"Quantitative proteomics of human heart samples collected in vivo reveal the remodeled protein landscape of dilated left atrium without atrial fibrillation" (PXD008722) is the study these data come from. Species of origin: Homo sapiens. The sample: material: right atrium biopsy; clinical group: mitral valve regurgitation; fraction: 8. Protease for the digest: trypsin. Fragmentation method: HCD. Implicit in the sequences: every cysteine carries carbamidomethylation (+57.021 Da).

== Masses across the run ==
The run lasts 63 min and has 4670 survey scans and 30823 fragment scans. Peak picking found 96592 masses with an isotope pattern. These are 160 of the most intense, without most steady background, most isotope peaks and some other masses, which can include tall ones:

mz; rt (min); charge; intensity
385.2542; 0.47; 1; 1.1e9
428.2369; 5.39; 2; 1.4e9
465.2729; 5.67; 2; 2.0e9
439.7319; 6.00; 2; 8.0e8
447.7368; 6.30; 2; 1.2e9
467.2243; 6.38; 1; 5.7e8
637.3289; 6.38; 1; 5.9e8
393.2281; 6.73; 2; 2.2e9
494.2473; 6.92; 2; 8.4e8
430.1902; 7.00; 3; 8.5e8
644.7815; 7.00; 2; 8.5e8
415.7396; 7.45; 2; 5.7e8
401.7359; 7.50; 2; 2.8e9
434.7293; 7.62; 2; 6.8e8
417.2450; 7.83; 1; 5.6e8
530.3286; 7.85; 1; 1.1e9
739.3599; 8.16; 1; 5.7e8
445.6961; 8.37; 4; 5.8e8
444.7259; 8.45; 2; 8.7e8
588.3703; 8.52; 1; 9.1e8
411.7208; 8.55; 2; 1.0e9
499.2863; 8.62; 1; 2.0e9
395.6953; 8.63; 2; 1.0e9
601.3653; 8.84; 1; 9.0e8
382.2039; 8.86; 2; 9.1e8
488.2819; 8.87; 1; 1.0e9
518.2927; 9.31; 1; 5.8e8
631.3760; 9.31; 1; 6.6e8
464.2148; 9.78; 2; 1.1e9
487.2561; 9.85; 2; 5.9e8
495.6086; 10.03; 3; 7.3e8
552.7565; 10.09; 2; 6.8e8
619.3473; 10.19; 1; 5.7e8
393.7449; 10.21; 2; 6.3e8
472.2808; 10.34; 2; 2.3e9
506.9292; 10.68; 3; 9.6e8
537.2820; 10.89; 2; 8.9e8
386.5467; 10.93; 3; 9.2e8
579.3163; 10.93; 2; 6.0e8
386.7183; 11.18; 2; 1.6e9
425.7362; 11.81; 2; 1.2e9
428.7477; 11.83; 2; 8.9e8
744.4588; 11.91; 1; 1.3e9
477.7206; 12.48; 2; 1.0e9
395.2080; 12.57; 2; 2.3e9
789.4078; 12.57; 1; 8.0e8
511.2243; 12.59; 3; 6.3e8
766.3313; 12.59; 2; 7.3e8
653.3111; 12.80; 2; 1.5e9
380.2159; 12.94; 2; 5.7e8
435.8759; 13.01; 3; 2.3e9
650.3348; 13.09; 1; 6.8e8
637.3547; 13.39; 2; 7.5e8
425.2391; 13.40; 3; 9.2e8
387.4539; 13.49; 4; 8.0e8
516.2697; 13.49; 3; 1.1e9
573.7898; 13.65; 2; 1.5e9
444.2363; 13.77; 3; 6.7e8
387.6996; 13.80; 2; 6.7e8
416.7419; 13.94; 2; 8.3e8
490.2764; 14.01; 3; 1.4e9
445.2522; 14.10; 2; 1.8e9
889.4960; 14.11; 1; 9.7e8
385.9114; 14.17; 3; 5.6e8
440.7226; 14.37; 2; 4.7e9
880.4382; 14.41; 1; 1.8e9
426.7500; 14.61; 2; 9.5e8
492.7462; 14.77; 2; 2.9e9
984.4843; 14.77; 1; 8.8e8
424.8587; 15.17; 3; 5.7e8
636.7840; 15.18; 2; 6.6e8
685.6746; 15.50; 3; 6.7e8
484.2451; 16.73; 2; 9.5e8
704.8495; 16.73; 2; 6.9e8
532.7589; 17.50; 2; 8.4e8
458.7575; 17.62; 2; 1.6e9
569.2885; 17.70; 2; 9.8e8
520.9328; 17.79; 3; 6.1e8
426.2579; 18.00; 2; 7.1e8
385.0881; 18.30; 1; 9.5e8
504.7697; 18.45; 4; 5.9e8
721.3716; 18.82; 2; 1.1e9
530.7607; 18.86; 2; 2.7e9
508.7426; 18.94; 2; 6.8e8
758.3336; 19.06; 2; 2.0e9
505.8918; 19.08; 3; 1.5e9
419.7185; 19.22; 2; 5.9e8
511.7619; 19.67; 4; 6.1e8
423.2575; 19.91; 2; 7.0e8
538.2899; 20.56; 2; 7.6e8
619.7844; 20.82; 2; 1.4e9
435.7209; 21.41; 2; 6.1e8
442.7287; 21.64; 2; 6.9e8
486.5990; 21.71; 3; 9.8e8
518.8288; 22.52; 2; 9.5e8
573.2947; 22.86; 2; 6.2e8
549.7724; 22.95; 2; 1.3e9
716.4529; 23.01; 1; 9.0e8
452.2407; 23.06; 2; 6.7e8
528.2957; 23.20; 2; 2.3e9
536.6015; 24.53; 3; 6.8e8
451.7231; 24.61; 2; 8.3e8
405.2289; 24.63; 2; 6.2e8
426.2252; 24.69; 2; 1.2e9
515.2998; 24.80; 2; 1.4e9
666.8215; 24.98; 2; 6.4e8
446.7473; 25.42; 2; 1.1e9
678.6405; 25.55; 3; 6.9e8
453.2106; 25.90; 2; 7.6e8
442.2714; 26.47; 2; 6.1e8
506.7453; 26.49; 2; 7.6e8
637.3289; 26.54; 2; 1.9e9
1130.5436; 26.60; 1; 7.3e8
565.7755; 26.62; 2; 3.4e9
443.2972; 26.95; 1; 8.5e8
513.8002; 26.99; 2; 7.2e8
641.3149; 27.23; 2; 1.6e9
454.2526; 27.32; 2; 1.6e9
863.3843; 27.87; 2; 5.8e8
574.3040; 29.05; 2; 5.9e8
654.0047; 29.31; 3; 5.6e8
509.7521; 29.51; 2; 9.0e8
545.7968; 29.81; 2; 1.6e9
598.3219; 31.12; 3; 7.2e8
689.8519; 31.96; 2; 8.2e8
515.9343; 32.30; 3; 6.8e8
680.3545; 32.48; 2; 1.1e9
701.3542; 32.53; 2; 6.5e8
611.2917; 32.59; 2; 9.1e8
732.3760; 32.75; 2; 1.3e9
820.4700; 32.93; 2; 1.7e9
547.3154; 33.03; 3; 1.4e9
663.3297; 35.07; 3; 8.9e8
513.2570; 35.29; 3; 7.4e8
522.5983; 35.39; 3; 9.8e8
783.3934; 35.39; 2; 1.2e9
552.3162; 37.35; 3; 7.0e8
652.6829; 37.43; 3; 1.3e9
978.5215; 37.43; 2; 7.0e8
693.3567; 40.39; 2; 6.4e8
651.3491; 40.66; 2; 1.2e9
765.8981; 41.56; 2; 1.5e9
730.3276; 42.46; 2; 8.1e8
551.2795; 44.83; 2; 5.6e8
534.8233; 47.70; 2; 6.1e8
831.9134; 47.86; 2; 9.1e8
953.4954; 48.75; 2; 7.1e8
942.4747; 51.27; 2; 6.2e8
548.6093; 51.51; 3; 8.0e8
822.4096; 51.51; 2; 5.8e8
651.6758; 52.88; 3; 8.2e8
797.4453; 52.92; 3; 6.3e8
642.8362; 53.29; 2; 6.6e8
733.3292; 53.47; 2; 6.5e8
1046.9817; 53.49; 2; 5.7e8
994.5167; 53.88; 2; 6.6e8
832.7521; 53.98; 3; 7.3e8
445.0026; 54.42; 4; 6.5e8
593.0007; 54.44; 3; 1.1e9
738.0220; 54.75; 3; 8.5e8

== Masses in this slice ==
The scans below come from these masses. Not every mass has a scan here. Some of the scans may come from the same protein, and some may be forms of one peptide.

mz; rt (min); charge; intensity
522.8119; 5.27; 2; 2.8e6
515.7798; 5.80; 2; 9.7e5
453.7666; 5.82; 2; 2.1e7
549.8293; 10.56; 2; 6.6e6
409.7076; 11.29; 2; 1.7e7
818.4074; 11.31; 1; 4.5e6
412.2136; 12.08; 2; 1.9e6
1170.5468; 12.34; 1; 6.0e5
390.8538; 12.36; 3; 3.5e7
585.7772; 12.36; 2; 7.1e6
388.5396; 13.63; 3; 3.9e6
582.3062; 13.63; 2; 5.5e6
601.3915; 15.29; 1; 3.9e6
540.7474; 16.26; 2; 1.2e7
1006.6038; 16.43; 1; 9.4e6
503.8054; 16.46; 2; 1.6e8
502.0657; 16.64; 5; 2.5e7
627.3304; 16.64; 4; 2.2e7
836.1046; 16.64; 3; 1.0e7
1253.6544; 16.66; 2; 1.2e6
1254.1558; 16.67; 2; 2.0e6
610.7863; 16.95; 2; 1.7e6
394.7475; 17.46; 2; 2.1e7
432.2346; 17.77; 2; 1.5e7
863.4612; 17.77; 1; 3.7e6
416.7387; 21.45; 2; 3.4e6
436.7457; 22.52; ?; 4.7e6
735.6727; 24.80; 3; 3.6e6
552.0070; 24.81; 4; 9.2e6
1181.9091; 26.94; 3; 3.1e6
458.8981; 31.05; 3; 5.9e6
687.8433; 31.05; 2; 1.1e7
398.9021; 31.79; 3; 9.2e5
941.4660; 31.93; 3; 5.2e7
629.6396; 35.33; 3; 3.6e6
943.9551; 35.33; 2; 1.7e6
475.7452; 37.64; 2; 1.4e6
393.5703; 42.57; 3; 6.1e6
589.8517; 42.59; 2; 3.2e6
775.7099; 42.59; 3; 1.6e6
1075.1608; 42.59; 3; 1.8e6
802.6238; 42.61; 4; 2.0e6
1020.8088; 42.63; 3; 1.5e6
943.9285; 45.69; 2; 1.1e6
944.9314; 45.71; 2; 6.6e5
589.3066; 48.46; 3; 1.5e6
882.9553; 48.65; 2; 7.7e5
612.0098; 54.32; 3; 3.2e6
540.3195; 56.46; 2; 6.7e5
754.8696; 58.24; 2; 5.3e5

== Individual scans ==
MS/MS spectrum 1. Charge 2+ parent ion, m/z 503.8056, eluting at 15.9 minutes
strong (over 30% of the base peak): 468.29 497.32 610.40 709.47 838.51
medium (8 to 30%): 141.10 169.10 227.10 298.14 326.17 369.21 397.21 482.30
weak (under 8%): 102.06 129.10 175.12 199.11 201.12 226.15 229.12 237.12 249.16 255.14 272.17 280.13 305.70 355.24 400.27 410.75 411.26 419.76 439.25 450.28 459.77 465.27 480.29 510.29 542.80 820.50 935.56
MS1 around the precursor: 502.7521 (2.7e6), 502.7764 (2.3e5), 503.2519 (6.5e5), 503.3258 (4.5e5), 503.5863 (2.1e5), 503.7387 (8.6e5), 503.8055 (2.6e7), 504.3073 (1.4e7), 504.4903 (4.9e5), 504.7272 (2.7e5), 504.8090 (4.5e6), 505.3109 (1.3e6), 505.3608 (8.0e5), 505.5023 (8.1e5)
Putative peptide: APEVLPKPR, 0.99
Protein: Cytochrome c oxidase subunit 6C (COX6C, P09669)
Identified fragments:
y1 +R	175.12
y2 +P	272.17
y3 +K	400.27
y4 +P	497.32
y4++	249.16
y5 +L	610.40
y5++	305.70
y6 +V	709.47
y6++	355.24
y7 +E	838.51
y7++	419.76
y8 +P	935.56
y8++	468.29
b2 +AP	169.10
b3 +E	298.14
b4 +V	397.21
b5 +L	510.29
y2-NH3	255.14
y4-NH3	480.29
y7-H2O	820.50
y7-H2O++	410.75
b3-H2O	280.13
a2	141.10
a4	369.21
a5	482.30
PE-CO internal	199.11
EV-CO internal	201.12
PK internal	226.15
PE internal	227.10
EV internal	229.12
PEV internal	326.17
PEVL internal	439.25
immonium E	102.06

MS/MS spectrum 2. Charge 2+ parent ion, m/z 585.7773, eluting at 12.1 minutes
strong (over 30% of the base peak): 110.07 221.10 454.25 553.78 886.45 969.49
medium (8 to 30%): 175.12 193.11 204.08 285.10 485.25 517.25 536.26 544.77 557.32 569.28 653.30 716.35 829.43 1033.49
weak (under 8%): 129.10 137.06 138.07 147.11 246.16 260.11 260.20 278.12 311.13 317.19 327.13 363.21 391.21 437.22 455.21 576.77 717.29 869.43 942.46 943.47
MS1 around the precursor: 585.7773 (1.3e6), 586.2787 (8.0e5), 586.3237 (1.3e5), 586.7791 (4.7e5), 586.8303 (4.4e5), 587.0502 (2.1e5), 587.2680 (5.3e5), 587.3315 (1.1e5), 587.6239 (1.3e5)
Putative peptide: HM(ox)GLFDHAAR, 0.99
Protein: Isocitrate dehydrogenase [NAD] subunit alpha, mitochondrial (IDH3A, P50213)
Identified fragments:
y1 +R	175.12
y2 +A	246.16
y3 +A	317.19
y4 +H	454.25
y5 +D	569.28
y6 +F	716.35
y7 +L	829.43
y8 +G	886.45
y9 +M(ox)	1033.49
y9++	517.25
b2 +HM(ox)	285.10
b4 +GL	455.21
y4-NH3	437.22
y8-NH3	869.43
y9-CH4SO	969.49
y9-CH4SO++	485.25
b2-CH4SO	221.10
b3-CH4SO	278.12
b4-CH4SO	391.21
b6-CH4SO	653.30
p-CH4SO++	553.78
p-H2O++	576.77
immonium H	110.07

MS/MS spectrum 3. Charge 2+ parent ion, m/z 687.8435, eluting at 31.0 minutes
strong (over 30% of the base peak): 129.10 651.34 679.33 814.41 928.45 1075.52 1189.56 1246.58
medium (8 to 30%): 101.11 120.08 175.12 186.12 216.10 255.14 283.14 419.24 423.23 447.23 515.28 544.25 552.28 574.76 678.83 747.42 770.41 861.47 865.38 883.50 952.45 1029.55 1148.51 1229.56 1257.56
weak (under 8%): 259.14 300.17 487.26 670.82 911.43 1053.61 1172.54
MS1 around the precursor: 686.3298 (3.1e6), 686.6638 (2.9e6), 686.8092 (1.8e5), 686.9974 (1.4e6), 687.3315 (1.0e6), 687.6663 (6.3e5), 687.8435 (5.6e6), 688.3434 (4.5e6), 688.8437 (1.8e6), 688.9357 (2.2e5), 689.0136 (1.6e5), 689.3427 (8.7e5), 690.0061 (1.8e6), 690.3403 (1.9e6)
Putative peptide: KGNFNYVEFTR, 0.99
Protein: Myosin regulatory light polypeptide 9 (MYL9, P24844)
Identified fragments:
y1 +R	175.12
y3 +FT	423.23
y4 +E	552.28
y5 +V	651.34
y6 +Y	814.41
y7 +N	928.45
y8 +F	1075.52
y9 +N	1189.56
y10 +G	1246.58
b2 +KG	186.12
b3 +N	300.17
b4 +F	447.23
b8	952.45
y2-NH3	259.14
y7-NH3	911.43
y9-NH3	1172.54
y10-NH3	1229.56
b3-NH3	283.14
b5-NH3	544.25
a1	101.11
a4	419.24
p-H2O++	678.83
p-NH3++	679.33
immonium F	120.08

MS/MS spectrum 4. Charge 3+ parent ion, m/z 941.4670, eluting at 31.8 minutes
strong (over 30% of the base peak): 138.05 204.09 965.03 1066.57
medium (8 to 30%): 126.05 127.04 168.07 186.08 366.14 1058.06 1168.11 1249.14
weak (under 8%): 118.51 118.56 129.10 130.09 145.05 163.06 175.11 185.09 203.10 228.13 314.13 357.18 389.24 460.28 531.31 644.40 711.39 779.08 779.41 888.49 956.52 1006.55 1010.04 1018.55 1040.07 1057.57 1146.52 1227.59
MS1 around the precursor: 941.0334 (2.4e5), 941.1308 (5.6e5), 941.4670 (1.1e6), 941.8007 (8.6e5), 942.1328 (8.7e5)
Putative peptide: NLEKN(HexNAc2Hex3)STKQEILAALEK via the M+1 peak, 0.90
Protein: Prosaposin (PSAP, P07602)
Identified fragments:
y3 +LEK	389.24
y4 +A	460.28
y5 +A	531.31
y6 +L	644.40
b2 +NL	228.13
b3 +E	357.18
y1-H2O	129.10
y1-NH3	130.09
HexNAc fragment oxonium	138.05
HexNAc-2H2O oxonium	168.07
HexNAc-H2O oxonium	186.08
HexNAc oxonium	204.09
HexHexNAc oxonium	366.14
Y1+++	711.39
Y2+++	779.08
Y0++	965.03
Y1++	1066.57
Y2++	1168.11
Y3++	1249.14
Y2+++ M+1	779.41

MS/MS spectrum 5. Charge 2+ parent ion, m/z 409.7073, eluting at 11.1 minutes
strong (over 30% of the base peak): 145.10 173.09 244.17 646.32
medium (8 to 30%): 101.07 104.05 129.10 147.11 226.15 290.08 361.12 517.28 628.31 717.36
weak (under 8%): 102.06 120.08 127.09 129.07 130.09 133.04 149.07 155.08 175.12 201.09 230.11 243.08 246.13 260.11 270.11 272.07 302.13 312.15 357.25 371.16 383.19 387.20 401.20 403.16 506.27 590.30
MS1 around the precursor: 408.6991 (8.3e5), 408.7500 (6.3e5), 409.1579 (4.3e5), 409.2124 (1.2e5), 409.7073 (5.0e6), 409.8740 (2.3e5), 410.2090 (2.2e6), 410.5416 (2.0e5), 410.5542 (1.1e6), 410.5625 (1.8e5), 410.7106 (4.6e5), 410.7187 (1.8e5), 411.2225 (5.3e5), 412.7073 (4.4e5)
Putative peptide: TAECIPK, 0.99
Protein: Protein phosphatase 1 regulatory subunit 1A (PPP1R1A, Q13522)
Identified fragments:
y1 +K	147.11
y2 +P	244.17
y3 +I	357.25
y4 +C	517.28
y5 +E	646.32
y6 +A	717.36
b2 +TA	173.09
b3 +E	302.13
y1-H2O	129.10
y1-NH3	130.09
y2-H2O	226.15
y5-H2O	628.31
b2-H2O	155.08
a2	145.10
AE internal	201.09
EC-H2O internal	272.07
EC internal	290.08
AEC internal	361.12
ECI internal	403.16
immonium E	102.06
immonium C(cam)	133.04

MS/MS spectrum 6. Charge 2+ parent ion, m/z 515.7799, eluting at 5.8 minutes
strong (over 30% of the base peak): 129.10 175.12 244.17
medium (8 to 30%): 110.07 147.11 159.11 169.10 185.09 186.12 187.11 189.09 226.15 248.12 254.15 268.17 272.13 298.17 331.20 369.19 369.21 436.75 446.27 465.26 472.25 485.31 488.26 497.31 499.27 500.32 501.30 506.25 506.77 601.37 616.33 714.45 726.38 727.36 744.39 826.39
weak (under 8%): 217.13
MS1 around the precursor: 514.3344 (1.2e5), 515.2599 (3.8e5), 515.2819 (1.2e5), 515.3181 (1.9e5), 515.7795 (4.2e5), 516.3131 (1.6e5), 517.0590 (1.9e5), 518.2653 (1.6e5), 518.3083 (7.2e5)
Putative peptide: TGKQDGLSPK, 0.99
Protein: SH3 and PX domain-containing protein 2B (SH3PXD2B, A1X283)
Identified fragments:
y1 +K	147.11
y2 +P	244.17
y3 +S	331.20
y5 +GL	501.30
y6 +D	616.33
y7 +Q	744.39
y8++ +K	436.75
y9++ +G	465.26
y1-H2O	129.10
y2-H2O	226.15
y7-H2O	726.38
y7-NH3	727.36
p-H2O++	506.77
LSP internal	298.17

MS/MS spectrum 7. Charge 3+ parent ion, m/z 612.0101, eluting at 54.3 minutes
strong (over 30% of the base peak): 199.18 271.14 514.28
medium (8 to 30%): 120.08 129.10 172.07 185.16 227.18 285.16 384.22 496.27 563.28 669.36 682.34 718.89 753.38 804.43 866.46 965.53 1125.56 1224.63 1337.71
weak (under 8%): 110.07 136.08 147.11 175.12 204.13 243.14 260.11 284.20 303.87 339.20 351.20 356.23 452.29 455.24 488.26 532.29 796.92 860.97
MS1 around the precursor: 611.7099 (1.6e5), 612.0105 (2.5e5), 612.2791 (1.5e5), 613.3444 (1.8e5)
Putative peptide: unidentified

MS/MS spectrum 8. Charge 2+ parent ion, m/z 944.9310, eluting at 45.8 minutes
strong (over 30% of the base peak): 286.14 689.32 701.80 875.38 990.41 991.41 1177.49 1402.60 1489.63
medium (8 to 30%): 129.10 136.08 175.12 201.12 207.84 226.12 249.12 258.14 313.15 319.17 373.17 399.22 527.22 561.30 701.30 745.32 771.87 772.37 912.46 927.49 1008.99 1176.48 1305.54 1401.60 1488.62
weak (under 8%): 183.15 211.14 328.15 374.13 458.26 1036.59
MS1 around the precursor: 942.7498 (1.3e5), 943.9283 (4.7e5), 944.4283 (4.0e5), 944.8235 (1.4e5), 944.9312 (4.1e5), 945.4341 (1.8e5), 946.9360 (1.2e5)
Putative peptide: DGLLSPGAWN(deam)GEPSGEGSR via the M+2 peak, 0.70
Protein: Junctophilin-2 (JPH2, Q9BR39), if the peptide is right
Identified fragments:
y1 +R	175.12
y3 +GS	319.17
y7	689.32
y9 +GE	875.38
y10 +N(deam)	990.41
y11 +W	1176.48
y14 +PGA	1401.60
y14++	701.30
y15 +S	1488.62
b3 +DGL	286.14
b4 +L	399.22
a3	258.14
PGA internal	226.12
SPGA internal	313.15
PGAWN(deam) internal	527.22
y14++ M+1	701.80
y10 M+1	991.41
y11 M+1	1177.49
y14 M+1	1402.60
y15 M+1	1489.63

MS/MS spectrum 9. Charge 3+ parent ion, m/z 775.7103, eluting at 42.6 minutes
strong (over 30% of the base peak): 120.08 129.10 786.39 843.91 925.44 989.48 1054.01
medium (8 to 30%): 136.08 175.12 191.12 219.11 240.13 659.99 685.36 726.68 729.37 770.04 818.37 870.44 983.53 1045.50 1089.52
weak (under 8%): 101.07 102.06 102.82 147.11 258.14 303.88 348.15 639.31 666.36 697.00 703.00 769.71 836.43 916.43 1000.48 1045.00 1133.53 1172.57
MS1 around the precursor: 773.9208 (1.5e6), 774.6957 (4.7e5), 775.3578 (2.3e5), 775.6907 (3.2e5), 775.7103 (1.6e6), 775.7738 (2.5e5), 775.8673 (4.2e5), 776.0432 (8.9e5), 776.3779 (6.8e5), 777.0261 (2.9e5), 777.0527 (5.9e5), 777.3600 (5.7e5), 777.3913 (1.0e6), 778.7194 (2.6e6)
Putative peptide: FAEKYDSDRTELGFTNYIR, 0.99
Protein: Protein disulfide-isomerase A5 (PDIA5, Q14554)
Identified fragments:
y1 +R	175.12
y5	666.36
y7 +GF	870.44
y8 +L	983.53
y11++ +RTE	685.36
y13++ +SD	786.39
y14++ +D	843.91
y15++ +Y	925.44
y16++ +K	989.48
y16+++	659.99
y17++ +E	1054.01
y17+++	703.00
y18++ +A	1089.52
y18+++	726.68
b2 +FA	219.11
b3 +E	348.15
b5 +KY	639.31
y15-H2O++	916.43
y17-H2O++	1045.00
y17-NH3++	1045.50
a2	191.12
p-H2O+++	769.71
p-NH3+++	770.04
EK-H2O internal	240.13
EK internal	258.14
immonium E	102.06
immonium F	120.08
immonium Y	136.08

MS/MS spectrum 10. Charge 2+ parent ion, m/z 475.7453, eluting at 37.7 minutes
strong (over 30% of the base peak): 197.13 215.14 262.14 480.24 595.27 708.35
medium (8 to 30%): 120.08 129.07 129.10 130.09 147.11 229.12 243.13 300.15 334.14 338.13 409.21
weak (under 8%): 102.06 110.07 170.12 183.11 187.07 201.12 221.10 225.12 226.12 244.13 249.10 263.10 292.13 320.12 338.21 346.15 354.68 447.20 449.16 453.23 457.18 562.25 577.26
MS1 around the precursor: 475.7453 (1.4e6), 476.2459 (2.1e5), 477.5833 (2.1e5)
Putative peptide: EILDAFDK, 0.99
Protein: Prosaposin (PSAP, P07602)
Identified fragments:
y1 +K	147.11
y2 +D	262.14
y3 +F	409.21
y4 +A	480.24
y5 +D	595.27
y6 +L	708.35
y6++	354.68
b2 +EI	243.13
y1-H2O	129.10
y1-NH3	130.09
y2-H2O	244.13
y5-H2O	577.26
b2-H2O	225.12
b3-H2O	338.21
b4-H2O	453.23
a1	102.06
a2	215.14
DA internal	187.07
LD-CO internal	201.12
LD internal	229.12
FD internal	263.10
LDA internal	300.15
DAF internal	334.14
DAFD internal	449.16
immonium F	120.08

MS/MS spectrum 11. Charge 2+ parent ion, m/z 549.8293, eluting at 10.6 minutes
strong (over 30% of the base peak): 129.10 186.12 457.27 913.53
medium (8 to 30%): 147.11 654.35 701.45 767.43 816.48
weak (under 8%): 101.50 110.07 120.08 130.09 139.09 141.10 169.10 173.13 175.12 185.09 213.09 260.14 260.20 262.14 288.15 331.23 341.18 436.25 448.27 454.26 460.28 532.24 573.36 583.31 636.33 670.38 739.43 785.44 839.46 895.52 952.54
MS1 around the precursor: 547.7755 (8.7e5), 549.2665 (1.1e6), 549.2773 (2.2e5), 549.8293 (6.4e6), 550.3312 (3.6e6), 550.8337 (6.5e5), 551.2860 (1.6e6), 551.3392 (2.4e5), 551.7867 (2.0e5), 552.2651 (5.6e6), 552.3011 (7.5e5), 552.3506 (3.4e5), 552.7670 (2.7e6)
Putative peptide: GKPDKIEALK, 0.99
Protein: ABC-type organic anion transporter ABCA8 (ABCA8, O94911)
Identified fragments:
y1 +K	147.11
y2 +L	260.20
y3 +A	331.23
y4 +E	460.28
y5 +I	573.36
y6 +K	701.45
y7 +D	816.48
y8 +P	913.53
y8++	457.27
b2 +GK	186.12
b8	839.46
b9 +L	952.54
y1-H2O	129.10
y1-NH3	130.09
y8-H2O	895.52
y8-H2O++	448.27
b2-NH3	169.10
PD-CO internal	185.09
PD internal	213.09
KPD internal	341.18
PDKI internal	454.26
PDKIE internal	583.31
PDKIEA internal	654.35

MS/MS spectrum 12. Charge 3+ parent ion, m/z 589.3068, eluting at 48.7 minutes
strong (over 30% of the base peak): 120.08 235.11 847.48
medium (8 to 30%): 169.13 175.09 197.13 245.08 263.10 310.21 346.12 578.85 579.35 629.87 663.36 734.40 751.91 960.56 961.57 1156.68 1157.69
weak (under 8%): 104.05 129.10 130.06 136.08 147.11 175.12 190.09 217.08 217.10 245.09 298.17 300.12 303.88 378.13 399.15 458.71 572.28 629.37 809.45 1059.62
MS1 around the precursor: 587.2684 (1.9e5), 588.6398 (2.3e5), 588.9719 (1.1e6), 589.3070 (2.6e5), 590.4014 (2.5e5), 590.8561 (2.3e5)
Putative peptide: DFDETPVIIASCLRK via the M+2 peak, 0.99
Protein: ATP-binding cassette sub-family A member 9 (ABCA9, Q8IUA7)
Identified fragments:
y1 +K	147.11
y5	663.36
y6 +A	734.40
y7 +I	847.48
y8 +I	960.56
y9 +V	1059.62
y10 +P	1156.68
y10++	578.85
y11++ +T	629.37
b2 +DF	263.10
b3 +D	378.13
y1-H2O	129.10
b2-H2O	245.09
a2	235.11
PV-CO internal	169.13
PV internal	197.13
DE-CO internal	217.08
DE internal	245.08
TPV internal	298.17
PVI internal	310.21
DET internal	346.12
immonium F	120.08
y10++ M+1	579.35
y11++ M+1	629.87
y8 M+1	961.57
y10 M+1	1157.69

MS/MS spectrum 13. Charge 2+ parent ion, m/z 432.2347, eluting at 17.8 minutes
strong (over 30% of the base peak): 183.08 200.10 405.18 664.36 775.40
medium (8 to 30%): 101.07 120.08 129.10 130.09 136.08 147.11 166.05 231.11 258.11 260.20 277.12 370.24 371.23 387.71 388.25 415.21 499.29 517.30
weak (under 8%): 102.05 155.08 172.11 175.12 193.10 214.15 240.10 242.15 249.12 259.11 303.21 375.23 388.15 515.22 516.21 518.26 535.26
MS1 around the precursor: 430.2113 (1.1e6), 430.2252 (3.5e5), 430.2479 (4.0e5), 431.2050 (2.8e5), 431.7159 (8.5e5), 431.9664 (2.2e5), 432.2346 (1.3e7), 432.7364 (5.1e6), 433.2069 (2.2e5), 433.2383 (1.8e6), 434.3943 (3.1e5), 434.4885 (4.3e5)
Putative peptide: AQFEQLK, 0.90
Protein: Plectin (PLEC, Q15149)
Identified fragments:
y1 +K	147.11
y2 +L	260.20
y3 +Q	388.25
y4 +E	517.30
y5 +F	664.36
b2 +AQ	200.10
y1-H2O	129.10
y1-NH3	130.09
y3-H2O	370.24
y3-NH3	371.23
y4-H2O	499.29
y6-NH3	775.40
y6-H2O++	387.71
b2-NH3	183.08
a2	172.11
QL-CO internal	214.15
EQ-H2O internal	240.10
QL internal	242.15
FE-CO internal	249.12
EQ internal	258.11
FE-H2O internal	259.11
FE internal	277.12
QFE internal	405.18
FEQL internal	518.26
immonium Q	101.07
immonium E	102.05
immonium F	120.08

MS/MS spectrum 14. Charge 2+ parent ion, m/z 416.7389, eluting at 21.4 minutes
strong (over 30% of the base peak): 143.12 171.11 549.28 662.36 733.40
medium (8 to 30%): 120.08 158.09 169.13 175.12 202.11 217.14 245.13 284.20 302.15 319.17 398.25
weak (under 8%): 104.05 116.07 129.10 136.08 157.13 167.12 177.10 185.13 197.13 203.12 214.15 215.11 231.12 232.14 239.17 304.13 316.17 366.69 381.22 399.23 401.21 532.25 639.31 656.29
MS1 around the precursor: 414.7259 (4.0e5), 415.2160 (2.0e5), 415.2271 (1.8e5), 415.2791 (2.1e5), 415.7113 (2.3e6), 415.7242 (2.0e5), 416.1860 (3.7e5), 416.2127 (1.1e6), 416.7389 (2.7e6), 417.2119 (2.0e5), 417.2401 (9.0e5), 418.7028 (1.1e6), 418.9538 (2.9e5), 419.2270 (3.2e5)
Putative peptide: VAIMVSGR, 0.99
Protein: ABC-type organic anion transporter ABCA8 (ABCA8, O94911) (or a close relative)
Identified fragments:
y1 +R	175.12
y2 +G	232.14
y3 +S	319.17
y5 +MV	549.28
y6 +I	662.36
y7 +A	733.40
b2 +VA	171.11
b3 +I	284.20
y1-NH3	158.09
y2-NH3	215.11
y3-NH3	302.15
y4-NH3	401.21
y5-NH3	532.25
a2	143.12
AI-CO internal	157.13
AI internal	185.13
MV-CO internal	203.12
IM-CO internal	217.14
MV internal	231.12
IM internal	245.13
AIM internal	316.17
immonium M	104.05

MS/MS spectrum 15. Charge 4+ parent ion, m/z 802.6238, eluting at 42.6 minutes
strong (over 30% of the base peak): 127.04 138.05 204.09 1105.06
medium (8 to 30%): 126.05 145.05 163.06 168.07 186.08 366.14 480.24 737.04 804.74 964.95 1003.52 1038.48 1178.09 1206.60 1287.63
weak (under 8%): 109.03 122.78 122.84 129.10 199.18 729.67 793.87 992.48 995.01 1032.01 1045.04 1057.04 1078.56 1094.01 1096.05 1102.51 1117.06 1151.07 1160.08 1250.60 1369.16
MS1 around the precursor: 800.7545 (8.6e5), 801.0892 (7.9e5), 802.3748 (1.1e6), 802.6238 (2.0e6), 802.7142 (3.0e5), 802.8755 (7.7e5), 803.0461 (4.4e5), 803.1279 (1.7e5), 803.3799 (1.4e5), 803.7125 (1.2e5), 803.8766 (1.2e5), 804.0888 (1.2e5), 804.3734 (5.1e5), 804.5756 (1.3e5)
Putative peptide: no peptide assigned

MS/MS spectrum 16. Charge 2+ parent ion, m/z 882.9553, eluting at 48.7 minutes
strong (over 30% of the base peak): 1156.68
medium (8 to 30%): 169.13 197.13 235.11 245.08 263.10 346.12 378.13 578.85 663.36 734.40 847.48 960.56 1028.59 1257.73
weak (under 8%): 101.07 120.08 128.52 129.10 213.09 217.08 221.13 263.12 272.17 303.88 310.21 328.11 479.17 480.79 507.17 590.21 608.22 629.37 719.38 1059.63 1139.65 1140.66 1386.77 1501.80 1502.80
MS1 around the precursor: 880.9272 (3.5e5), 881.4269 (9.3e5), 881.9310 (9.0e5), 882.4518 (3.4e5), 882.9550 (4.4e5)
Putative peptide: DFDETPVIIASCLRK via the M+1 peak, 0.99
Protein: ATP-binding cassette sub-family A member 9 (ABCA9, Q8IUA7)
Identified fragments:
y5	663.36
y6 +A	734.40
y7 +I	847.48
y8 +I	960.56
y8++	480.79
y9 +V	1059.63
y10 +P	1156.68
y10++	578.85
y11 +T	1257.73
y11++	629.37
y12 +E	1386.77
y13 +D	1501.80
b2 +DF	263.10
b3 +D	378.13
b4 +E	507.17
b5 +T	608.22
y1-H2O	129.10
y10-NH3	1139.65
b5-H2O	590.21
a2	235.11
a4	479.17
PV-CO internal	169.13
PV internal	197.13
DE-CO internal	217.08
DE internal	245.08
PVI internal	310.21
DET-H2O internal	328.11
DET internal	346.12
immonium F	120.08
y10-NH3 M+1	1140.66
y13 M+1	1502.80

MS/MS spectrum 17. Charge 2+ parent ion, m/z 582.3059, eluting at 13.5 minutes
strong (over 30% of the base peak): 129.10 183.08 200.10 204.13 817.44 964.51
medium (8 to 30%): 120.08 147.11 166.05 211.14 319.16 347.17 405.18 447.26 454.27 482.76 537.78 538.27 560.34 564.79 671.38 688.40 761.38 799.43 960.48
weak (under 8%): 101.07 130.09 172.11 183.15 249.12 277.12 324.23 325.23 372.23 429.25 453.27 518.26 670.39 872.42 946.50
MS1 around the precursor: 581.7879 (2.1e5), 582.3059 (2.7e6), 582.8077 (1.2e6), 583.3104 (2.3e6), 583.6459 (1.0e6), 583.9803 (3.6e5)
Against scan 13, the neutral mass is about 300.14 Da heavier. The peaks in common include scan 13's b2 and y1. Shifted by that mass: that scan's y2 to 560.34 (y5 here), y3 to 688.40 (y6 here), y4 to 817.44 (y7 here), y5 to 964.51 (y8 here).
Putative peptide: AQFEQLKDGK, 0.99
Protein: Plectin (PLEC, Q15149)
Identified fragments:
y1 +K	147.11
y2 +G	204.13
y3 +D	319.16
y4 +K	447.26
y5 +L	560.34
y6 +Q	688.40
y7 +E	817.44
y8 +F	964.51
y8++	482.76
b2 +AQ	200.10
b3 +F	347.17
b8	960.48
y1-H2O	129.10
y1-NH3	130.09
y4-H2O	429.25
y6-H2O	670.39
y6-NH3	671.38
y7-H2O	799.43
y8-H2O	946.50
y9-H2O++	537.78
y9-NH3++	538.27
b2-NH3	183.08
a2	172.11
FE-CO internal	249.12
FE internal	277.12
QFE internal	405.18
FEQL internal	518.26
immonium Q	101.07
immonium F	120.08

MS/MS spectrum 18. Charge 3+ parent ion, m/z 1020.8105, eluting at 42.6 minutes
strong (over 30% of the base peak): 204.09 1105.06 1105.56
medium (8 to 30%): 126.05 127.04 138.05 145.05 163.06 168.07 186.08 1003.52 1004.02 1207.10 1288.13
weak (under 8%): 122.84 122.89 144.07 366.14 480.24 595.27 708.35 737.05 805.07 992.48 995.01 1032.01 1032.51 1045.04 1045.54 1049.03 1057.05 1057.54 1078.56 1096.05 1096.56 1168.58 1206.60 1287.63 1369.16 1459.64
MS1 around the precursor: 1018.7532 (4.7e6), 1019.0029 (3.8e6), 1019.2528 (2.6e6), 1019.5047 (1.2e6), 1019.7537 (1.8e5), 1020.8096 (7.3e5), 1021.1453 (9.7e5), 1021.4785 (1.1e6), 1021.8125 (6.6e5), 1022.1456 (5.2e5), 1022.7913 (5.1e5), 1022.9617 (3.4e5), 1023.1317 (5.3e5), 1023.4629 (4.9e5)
Putative peptide: no confident match

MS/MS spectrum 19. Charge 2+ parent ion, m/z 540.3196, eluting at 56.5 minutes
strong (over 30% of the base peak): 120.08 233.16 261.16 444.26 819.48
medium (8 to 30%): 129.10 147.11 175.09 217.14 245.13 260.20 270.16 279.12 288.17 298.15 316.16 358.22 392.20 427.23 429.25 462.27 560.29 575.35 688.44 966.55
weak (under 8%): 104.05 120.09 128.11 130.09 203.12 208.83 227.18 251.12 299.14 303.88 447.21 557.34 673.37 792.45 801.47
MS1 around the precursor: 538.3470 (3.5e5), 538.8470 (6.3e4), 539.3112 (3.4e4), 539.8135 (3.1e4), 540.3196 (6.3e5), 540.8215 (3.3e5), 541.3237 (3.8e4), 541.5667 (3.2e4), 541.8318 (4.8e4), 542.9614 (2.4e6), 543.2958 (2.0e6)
Putative peptide: LFMILW(ox)LK, 0.90
Protein: Chloride intracellular channel protein 4 (CLIC4, Q9Y696) (or a close relative)
Identified fragments:
y1 +K	147.11
y2 +L	260.20
y3 +W(ox)	462.27
y4 +L	575.35
y5 +I	688.44
y6 +M	819.48
y7 +F	966.55
b2 +LF	261.16
b3 +M	392.20
y1-H2O	129.10
y1-NH3	130.09
y3-H2O	444.26
y4-H2O	557.34
a2	233.16
MI-CO internal	217.14
IL internal	227.18
MI internal	245.13
FM-CO internal	251.12
FM internal	279.12
LW(ox)-CO internal	288.17
LW(ox) internal	316.16
MIL internal	358.22
ILW(ox) internal	429.25
MILW(ox) internal	560.29
immonium M	104.05
immonium F	120.08

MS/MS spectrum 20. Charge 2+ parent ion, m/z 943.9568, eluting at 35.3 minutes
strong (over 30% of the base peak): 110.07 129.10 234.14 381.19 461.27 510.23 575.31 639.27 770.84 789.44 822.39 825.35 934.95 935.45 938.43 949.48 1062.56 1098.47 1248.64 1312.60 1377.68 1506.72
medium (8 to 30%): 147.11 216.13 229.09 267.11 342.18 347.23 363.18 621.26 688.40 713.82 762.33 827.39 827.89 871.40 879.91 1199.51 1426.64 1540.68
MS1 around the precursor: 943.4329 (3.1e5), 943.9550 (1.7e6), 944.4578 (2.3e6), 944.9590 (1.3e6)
Putative peptide: KDHEEWICTINNISK, 0.99
Protein: DCC-interacting protein 13-alpha (APPL1, Q9UKG1)
Identified fragments:
y1 +K	147.11
y2 +S	234.14
y3 +I	347.23
y4 +N	461.27
y5 +N	575.31
y6 +I	688.40
y7 +T	789.44
y8 +C	949.48
y9 +I	1062.56
y10 +W	1248.64
y11 +E	1377.68
y12 +E	1506.72
y13++ +H	822.39
y14++ +D	879.91
b3 +KDH	381.19
b4 +E	510.23
b5 +E	639.27
b6 +W	825.35
b7 +I	938.43
b8 +C	1098.47
b9 +T	1199.51
b10 +I	1312.60
b11 +N	1426.64
b11++	713.82
b12 +N	1540.68
b12++	770.84
b13++ +I	827.39
y1-H2O	129.10
y14-NH3++	871.40
b3-H2O	363.18
b5-H2O	621.26
b12-NH3++	762.33
a2	216.13
p-H2O++	934.95
p-NH3++	935.45
NN internal	229.09
HE internal	267.11
INN internal	342.18
immonium H	110.07
b13++ M+1	827.89

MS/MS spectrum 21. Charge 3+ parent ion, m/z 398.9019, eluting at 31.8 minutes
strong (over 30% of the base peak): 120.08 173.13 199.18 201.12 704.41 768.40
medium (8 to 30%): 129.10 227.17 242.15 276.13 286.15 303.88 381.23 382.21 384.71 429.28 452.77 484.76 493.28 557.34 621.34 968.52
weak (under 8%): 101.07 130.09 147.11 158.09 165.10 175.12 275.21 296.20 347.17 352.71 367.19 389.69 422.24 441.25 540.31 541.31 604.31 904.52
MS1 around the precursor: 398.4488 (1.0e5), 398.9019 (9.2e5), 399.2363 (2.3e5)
Putative peptide: LISLFQAM(ox)KK, 0.99
Protein: Plectin (PLEC, Q15149)
Identified fragments:
y1 +K	147.11
y2 +K	275.21
y3 +M(ox)	422.24
y4 +A	493.28
y5 +Q	621.34
y6 +F	768.40
y6++	384.71
y7++ +L	441.25
y8 +S	968.52
y8++	484.76
y9++ +I	541.31
b2 +LI	227.17
y1-H2O	129.10
y1-NH3	130.09
y4-CH4SO	429.28
y5-CH4SO	557.34
y5-NH3	604.31
y6-CH4SO	704.41
y6-CH4SO++	352.71
y8-CH4SO	904.52
y8-CH4SO++	452.77
b3-H2O	296.20
a2	199.18
IS-CO internal	173.13
IS internal	201.12
FQ internal	276.13
FQA internal	347.17
immonium Q	101.07
immonium F	120.08

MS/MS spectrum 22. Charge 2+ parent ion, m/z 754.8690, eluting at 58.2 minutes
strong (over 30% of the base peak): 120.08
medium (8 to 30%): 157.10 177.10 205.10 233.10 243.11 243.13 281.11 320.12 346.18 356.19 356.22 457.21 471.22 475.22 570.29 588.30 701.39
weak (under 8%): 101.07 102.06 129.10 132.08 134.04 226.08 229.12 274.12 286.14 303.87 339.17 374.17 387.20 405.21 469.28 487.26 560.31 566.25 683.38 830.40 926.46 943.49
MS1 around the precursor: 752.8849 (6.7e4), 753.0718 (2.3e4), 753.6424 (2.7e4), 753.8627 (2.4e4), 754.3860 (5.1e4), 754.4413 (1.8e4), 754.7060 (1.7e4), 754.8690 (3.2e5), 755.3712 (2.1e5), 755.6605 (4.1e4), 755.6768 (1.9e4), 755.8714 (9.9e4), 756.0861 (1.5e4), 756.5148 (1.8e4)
Putative peptide: TMLELINQLDGFD, 0.98
Protein: 26S proteasome regulatory subunit 7 (PSMC2, P35998) (or a close relative)
Identified fragments:
y1 +D	134.04
y2 +F	281.11
y5 +LDG	566.25
b2 +TM	233.10
b3 +L	346.18
b4 +E	475.22
b5 +L	588.30
b6 +I	701.39
b8 +NQ	943.49
y3-H2O	320.12
b4-H2O	457.21
b5-H2O	570.29
b6-H2O	683.38
b8-NH3	926.46
a2	205.10
a5	560.31
LD internal	229.12
NQ internal	243.11
LE internal	243.13
LDG internal	286.14
INQ internal	356.19
LEL internal	356.22
MLE internal	374.17
LINQ internal	469.28
NQLD internal	471.22
MLEL internal	487.26
immonium Q	101.07
immonium E	102.06
immonium F	120.08

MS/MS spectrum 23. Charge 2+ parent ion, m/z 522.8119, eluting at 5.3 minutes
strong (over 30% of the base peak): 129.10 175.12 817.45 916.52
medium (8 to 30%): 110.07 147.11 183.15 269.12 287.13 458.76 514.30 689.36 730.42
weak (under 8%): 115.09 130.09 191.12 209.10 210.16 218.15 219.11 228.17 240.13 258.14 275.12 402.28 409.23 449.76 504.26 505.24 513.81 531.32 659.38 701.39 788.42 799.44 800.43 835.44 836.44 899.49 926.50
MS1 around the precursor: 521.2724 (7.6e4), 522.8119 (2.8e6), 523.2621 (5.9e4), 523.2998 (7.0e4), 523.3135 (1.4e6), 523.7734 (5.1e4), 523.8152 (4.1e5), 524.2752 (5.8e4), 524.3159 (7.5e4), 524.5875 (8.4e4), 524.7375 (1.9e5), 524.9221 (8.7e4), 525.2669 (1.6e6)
Putative peptide: KVSAQEVRK, 0.99
Protein: Ezrin (EZR, P15311)
Identified fragments:
y1 +K	147.11
y3 +VR	402.28
y4 +E	531.32
y5 +Q	659.38
y6 +A	730.42
y7 +S	817.45
y7++	409.23
y8 +V	916.52
y8++	458.76
b2 +KV	228.17
b5 +SAQ	514.30
b8++ +EVR	449.76
y1-H2O	129.10
y1-NH3	130.09
y7-H2O	799.44
y7-NH3	800.43
y8-NH3	899.49
b2-H2O	210.16
p-H2O++	513.81
VSA-H2O internal	240.13
VSA internal	258.14
SAQ-H2O internal	269.12
SAQ internal	287.13

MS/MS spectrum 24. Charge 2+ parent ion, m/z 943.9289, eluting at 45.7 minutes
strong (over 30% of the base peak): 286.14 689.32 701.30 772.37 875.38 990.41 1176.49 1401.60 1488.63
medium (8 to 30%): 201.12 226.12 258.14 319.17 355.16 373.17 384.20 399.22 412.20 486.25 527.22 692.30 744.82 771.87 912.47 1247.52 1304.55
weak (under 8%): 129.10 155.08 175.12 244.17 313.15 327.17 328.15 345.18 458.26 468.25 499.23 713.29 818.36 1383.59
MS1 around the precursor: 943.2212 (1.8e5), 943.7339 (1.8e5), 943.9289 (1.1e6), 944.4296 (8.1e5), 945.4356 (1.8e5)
Putative peptide: DGLLSPGAWN(deam)GEPSGEGSR, 0.99
Protein: Junctophilin-2 (JPH2, Q9BR39)
Identified fragments:
y1 +R	175.12
y3 +GS	319.17
y7	689.32
y8 +E	818.36
y9 +G	875.38
y10 +N(deam)	990.41
y11 +W	1176.49
y12 +A	1247.52
y13 +G	1304.55
y14 +P	1401.60
y14++	701.30
y15 +S	1488.63
y15++	744.82
b3 +DGL	286.14
b4 +L	399.22
b5 +S	486.25
y14-H2O	1383.59
y14-H2O++	692.30
b5-H2O	468.25
a3	258.14
a5	458.26
PG internal	155.08
LS internal	201.12
PGA internal	226.12
SPGA internal	313.15
PGAW internal	412.20
PGAWN(deam) internal	527.22

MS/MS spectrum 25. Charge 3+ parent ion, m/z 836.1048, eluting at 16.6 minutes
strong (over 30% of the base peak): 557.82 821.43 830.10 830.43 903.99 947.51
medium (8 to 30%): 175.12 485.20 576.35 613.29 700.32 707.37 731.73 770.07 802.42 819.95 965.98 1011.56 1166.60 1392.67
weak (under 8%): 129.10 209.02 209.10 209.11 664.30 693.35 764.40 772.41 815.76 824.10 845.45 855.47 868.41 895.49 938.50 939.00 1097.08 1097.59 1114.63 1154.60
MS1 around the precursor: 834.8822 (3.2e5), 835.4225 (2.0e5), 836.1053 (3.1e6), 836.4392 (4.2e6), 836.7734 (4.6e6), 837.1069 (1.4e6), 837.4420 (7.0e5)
Putative peptide: TPDGNKSPAPKPSDLRPGDVSSKR, 0.99
Protein: Caldesmon (CALD1, Q05682)
Identified fragments:
y1 +R	175.12
y5	576.35
y8 +PGD	845.45
y10 +LR	1114.63
y10++	557.82
y13++ +PSD	707.37
y15++ +PK	819.95
y16++ +A	855.47
y17++ +P	903.99
y18++ +S	947.51
y19++ +K	1011.56
y21++ +GN	1097.08
y21+++	731.73
y22++ +D	1154.60
y22+++	770.07
y23+++ +P	802.42
b5	485.20
b6 +K	613.29
b7 +S	700.32
b9 +PA	868.41
b14	1392.67
b19++	965.98
b23++	1166.60
y17-NH3++	895.49
y18-H2O++	938.50
y18-NH3++	939.00
p-H2O+++	830.10
p-NH3+++	830.43
y21++ M+1	1097.59

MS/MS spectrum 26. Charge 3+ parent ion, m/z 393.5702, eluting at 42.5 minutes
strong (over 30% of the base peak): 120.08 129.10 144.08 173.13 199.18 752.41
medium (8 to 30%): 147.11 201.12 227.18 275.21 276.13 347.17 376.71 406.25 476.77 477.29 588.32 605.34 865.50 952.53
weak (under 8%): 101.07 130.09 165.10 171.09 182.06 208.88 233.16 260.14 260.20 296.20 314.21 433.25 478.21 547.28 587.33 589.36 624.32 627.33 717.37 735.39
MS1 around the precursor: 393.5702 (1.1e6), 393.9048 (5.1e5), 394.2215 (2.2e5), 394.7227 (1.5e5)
Compared with scan 21, this peptide measures about 16.00 Da lighter. Recurring here: that scan's b2, y1 and y2. Shifted by that mass, divided by the ion's charge: that scan's y3 to 406.25, y4 to 477.29, y5 to 605.34, y6 to 752.41, y6++ to 376.71.
Putative peptide: LISLFQAMKK, 0.99
Protein: Plectin (PLEC, Q15149)
Identified fragments:
y1 +K	147.11
y2 +K	275.21
y3 +M	406.25
y4 +A	477.29
y5 +Q	605.34
y6 +F	752.41
y6++	376.71
y7 +L	865.50
y7++	433.25
y8 +S	952.53
y8++	476.77
b2 +LI	227.18
b3 +S	314.21
y1-H2O	129.10
y1-NH3	130.09
y5-NH3	588.32
y6-NH3	735.39
b3-H2O	296.20
a2	199.18
IS-CO internal	173.13
IS internal	201.12
MK internal	260.14
FQ internal	276.13
FQA internal	347.17
FQAM internal	478.21
immonium Q	101.07
immonium F	120.08

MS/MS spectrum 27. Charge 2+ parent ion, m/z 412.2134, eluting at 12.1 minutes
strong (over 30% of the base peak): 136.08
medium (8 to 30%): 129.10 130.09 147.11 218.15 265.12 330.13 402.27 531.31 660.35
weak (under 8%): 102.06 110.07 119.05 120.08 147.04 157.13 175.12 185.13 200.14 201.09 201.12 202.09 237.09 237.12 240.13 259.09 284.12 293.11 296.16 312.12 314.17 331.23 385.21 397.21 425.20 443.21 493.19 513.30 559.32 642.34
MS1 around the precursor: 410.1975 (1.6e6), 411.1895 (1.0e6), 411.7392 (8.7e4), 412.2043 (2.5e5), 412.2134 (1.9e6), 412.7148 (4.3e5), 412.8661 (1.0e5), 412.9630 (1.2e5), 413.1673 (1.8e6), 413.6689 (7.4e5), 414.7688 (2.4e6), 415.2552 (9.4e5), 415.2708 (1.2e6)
Putative peptide: YQ(deam)EALAK, 0.99
Protein: Superoxide dismutase [Mn], mitochondrial (SOD2, P04179)
Identified fragments:
y1 +K	147.11
y2 +A	218.15
y3 +L	331.23
y4 +A	402.27
y5 +E	531.31
y6 +Q(deam)	660.35
b2 +YQ(deam)	293.11
b4 +EA	493.19
y1-H2O	129.10
y1-NH3	130.09
y2-H2O	200.14
y2-NH3	201.12
y5-H2O	513.30
y6-H2O	642.34
a2	265.12
AL-CO internal	157.13
AL internal	185.13
EA internal	201.09
Q(deam)E internal	259.09
EAL-H2O internal	296.16
Q(deam)EA-H2O internal	312.12
EAL internal	314.17
Q(deam)EA internal	330.13
EALA internal	385.21
Q(deam)EAL internal	443.21
immonium E	102.06
immonium Y	136.08

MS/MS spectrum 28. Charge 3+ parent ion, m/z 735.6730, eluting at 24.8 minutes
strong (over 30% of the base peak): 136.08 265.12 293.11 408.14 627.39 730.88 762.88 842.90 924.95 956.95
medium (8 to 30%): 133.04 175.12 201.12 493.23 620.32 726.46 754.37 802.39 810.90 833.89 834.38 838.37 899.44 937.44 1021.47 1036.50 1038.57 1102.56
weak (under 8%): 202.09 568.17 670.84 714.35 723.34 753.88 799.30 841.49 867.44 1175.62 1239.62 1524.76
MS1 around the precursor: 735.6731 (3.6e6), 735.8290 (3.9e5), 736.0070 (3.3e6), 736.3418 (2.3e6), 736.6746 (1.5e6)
Putative peptide: YEDICPSTHNM(ox)DVPNIKR, 0.99
Protein: Eukaryotic translation initiation factor 5A-1 (EIF5A, P63241) (or a close relative)
Identified fragments:
y1 +R	175.12
y5	627.39
y6 +V	726.46
y7 +D	841.49
y9 +NM(ox)	1102.56
y10 +H	1239.62
y10++	620.32
y11++ +T	670.84
y12++ +S	714.35
y13 +P	1524.76
y13++	762.88
y14++ +C	842.90
y15++ +I	899.44
y16++ +D	956.95
y17++ +E	1021.47
b2 +YE	293.11
b3 +D	408.14
y9-CH4SO	1038.57
y10-CH4SO	1175.62
y13-CH4SO++	730.88
y13-H2O++	753.88
y13-NH3++	754.37
y14-CH4SO++	810.90
y14-H2O++	833.89
y14-NH3++	834.38
y15-CH4SO++	867.44
y16-CH4SO++	924.95
a2	265.12
immonium C(cam)	133.04
immonium Y	136.08
Likely co-fragmented peptide: MSSEVVDSNPYSR (2+, m/z 735.83): y6 723.34, y7 838.37, y8 937.44, y9 1036.50

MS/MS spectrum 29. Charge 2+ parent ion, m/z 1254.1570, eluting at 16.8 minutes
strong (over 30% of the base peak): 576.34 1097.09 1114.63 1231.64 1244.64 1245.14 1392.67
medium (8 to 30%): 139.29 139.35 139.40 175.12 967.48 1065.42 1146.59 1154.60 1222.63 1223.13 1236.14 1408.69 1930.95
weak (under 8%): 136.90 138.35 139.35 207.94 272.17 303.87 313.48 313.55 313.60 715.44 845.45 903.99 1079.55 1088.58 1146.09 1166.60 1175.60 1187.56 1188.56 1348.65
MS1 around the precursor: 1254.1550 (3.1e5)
Putative peptide: TPDGNKSPAPKPSDLRPGDVSSKR via the M+1 peak, 0.90
Protein: Caldesmon (CALD1, Q05682)
Identified fragments:
y1 +R	175.12
y5	576.34
y8 +PGD	845.45
y10 +LR	1114.63
y17++	903.99
y21++	1097.09
y22++ +D	1154.60
b14	1392.67
b19	1930.95
b23++	1166.60
y21-NH3++	1088.58
y22-NH3++	1146.09
p-H2O++	1244.64
p-NH3++	1245.14
y22-NH3++ M+1	1146.59

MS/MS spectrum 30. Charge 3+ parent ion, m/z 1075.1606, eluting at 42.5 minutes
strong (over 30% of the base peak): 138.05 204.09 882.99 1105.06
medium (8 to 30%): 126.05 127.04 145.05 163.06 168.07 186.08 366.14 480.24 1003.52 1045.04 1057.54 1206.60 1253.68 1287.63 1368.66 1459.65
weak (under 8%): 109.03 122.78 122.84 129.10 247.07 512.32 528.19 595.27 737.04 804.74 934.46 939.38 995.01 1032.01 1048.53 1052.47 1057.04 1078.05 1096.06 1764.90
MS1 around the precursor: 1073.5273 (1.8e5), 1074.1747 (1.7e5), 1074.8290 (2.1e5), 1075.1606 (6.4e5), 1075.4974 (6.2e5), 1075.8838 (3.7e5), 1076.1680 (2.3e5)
Putative peptide: no confident match

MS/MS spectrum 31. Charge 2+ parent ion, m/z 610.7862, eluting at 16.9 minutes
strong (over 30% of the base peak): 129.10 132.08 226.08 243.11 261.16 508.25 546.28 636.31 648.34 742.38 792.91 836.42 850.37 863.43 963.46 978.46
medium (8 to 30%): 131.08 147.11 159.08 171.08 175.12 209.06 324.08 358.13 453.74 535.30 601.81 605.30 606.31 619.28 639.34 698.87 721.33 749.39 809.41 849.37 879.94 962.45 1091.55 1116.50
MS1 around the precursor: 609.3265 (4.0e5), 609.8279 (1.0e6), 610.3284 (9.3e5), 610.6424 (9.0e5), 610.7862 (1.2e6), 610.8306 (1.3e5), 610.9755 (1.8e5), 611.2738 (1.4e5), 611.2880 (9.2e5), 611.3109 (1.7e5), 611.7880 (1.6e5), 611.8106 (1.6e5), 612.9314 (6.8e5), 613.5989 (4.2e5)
Putative peptide: NQDNLQGW(kyn)NK, 0.90
Protein: UMP-CMP kinase (CMPK1, P30085)
Identified fragments:
y1 +K	147.11
y2 +N	261.16
y4 +GW(kyn)	508.25
y5 +Q	636.31
y6 +L	749.39
y7 +N	863.43
y8 +D	978.46
b2 +NQ	243.11
b3 +D	358.13
y1-H2O	129.10
y5-NH3	619.28
b2-NH3	226.08

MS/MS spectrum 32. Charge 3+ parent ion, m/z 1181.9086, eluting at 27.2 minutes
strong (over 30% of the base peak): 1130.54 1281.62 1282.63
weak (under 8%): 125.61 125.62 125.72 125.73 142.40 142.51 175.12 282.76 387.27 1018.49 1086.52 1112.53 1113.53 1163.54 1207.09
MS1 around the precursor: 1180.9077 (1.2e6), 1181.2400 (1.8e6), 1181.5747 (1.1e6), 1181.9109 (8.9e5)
Putative peptide: unassigned

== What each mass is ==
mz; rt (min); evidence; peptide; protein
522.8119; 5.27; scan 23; KVSAQEVRK; EZR
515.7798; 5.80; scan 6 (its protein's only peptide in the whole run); TGKQDGLSPK; SH3PXD2B (rests on one peptide)
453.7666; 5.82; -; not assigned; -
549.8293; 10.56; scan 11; GKPDKIEALK; ABCA8
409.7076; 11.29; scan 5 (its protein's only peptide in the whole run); TAECIPK; PPP1R1A (rests on one peptide)
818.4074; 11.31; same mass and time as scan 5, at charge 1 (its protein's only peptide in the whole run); TAECIPK; PPP1R1A (rests on one peptide)
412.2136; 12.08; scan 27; YQ(deam)EALAK; SOD2
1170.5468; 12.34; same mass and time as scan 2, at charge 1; HM(ox)GLFDHAAR; IDH3A
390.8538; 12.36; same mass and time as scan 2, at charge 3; HM(ox)GLFDHAAR; IDH3A
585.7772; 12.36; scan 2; HM(ox)GLFDHAAR; IDH3A
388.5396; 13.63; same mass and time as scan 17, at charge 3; AQFEQLKDGK; PLEC
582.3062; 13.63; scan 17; AQFEQLKDGK; PLEC
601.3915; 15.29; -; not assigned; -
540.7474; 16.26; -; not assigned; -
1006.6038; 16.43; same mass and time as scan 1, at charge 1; APEVLPKPR; COX6C
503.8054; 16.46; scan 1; APEVLPKPR; COX6C
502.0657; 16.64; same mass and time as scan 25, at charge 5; TPDGNKSPAPKPSDLRPGDVSSKR; CALD1
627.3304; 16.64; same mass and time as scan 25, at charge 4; TPDGNKSPAPKPSDLRPGDVSSKR; CALD1
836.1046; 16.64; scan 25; TPDGNKSPAPKPSDLRPGDVSSKR; CALD1
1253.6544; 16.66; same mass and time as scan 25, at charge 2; TPDGNKSPAPKPSDLRPGDVSSKR; CALD1
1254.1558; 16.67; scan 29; TPDGNKSPAPKPSDLRPGDVSSKR via the M+1 peak; CALD1
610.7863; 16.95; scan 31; NQDNLQGW(kyn)NK; CMPK1
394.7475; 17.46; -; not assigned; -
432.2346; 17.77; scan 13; AQFEQLK; PLEC
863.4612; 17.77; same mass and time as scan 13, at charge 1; AQFEQLK; PLEC
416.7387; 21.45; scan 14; VAIMVSGR; ABCA8 (or a close relative)
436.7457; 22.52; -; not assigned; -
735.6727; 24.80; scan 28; YEDICPSTHNM(ox)DVPNIKR; EIF5A (or a close relative)
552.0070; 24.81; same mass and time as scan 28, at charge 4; YEDICPSTHNM(ox)DVPNIKR; EIF5A (or a close relative)
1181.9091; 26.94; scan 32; not assigned; -
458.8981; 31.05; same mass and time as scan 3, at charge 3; KGNFNYVEFTR; MYL9
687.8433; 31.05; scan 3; KGNFNYVEFTR; MYL9
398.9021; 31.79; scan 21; LISLFQAM(ox)KK; PLEC
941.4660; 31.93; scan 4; NLEKN(HexNAc2Hex3)STKQEILAALEK via the M+1 peak; PSAP
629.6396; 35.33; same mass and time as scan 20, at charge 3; KDHEEWICTINNISK; APPL1
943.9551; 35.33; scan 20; KDHEEWICTINNISK; APPL1
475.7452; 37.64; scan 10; EILDAFDK; PSAP
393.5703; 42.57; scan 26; LISLFQAMKK; PLEC
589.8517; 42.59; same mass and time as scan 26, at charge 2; LISLFQAMKK; PLEC
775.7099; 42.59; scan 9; FAEKYDSDRTELGFTNYIR; PDIA5
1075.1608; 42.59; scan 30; not assigned; -
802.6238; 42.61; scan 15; not assigned; -
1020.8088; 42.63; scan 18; not assigned; -
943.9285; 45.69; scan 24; DGLLSPGAWN(deam)GEPSGEGSR; JPH2
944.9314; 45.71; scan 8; DGLLSPGAWN(deam)GEPSGEGSR via the M+2 peak (uncertain); JPH2, if the peptide is right
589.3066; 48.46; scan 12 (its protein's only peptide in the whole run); DFDETPVIIASCLRK via the M+2 peak; ABCA9 (rests on one peptide)
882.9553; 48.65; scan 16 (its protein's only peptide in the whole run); DFDETPVIIASCLRK via the M+1 peak; ABCA9 (rests on one peptide)
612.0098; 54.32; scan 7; not assigned; -
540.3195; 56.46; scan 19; LFMILW(ox)LK; CLIC4 (or a close relative)
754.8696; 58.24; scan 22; TMLELINQLDGFD; PSMC2 (or a close relative)

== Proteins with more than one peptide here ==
- Scans 4 and 10: 2 peptides of Prosaposin (PSAP, P07602). These scans cover residues 337-344 and 422-438 of its 524 residues.
- Scans 11 and 14: 2 peptides of ABC-type organic anion transporter ABCA8 (ABCA8, O94911). These scans cover residues 491-500 and 1488-1495 of its 1621 residues. 1 of the peptides could also come from a close relative.
- Scans 13, 17, 21 and 26: 3 peptides of Plectin (PLEC, Q15149). These scans cover residues 3463-3472 and 4159-4168 of its 4684 residues.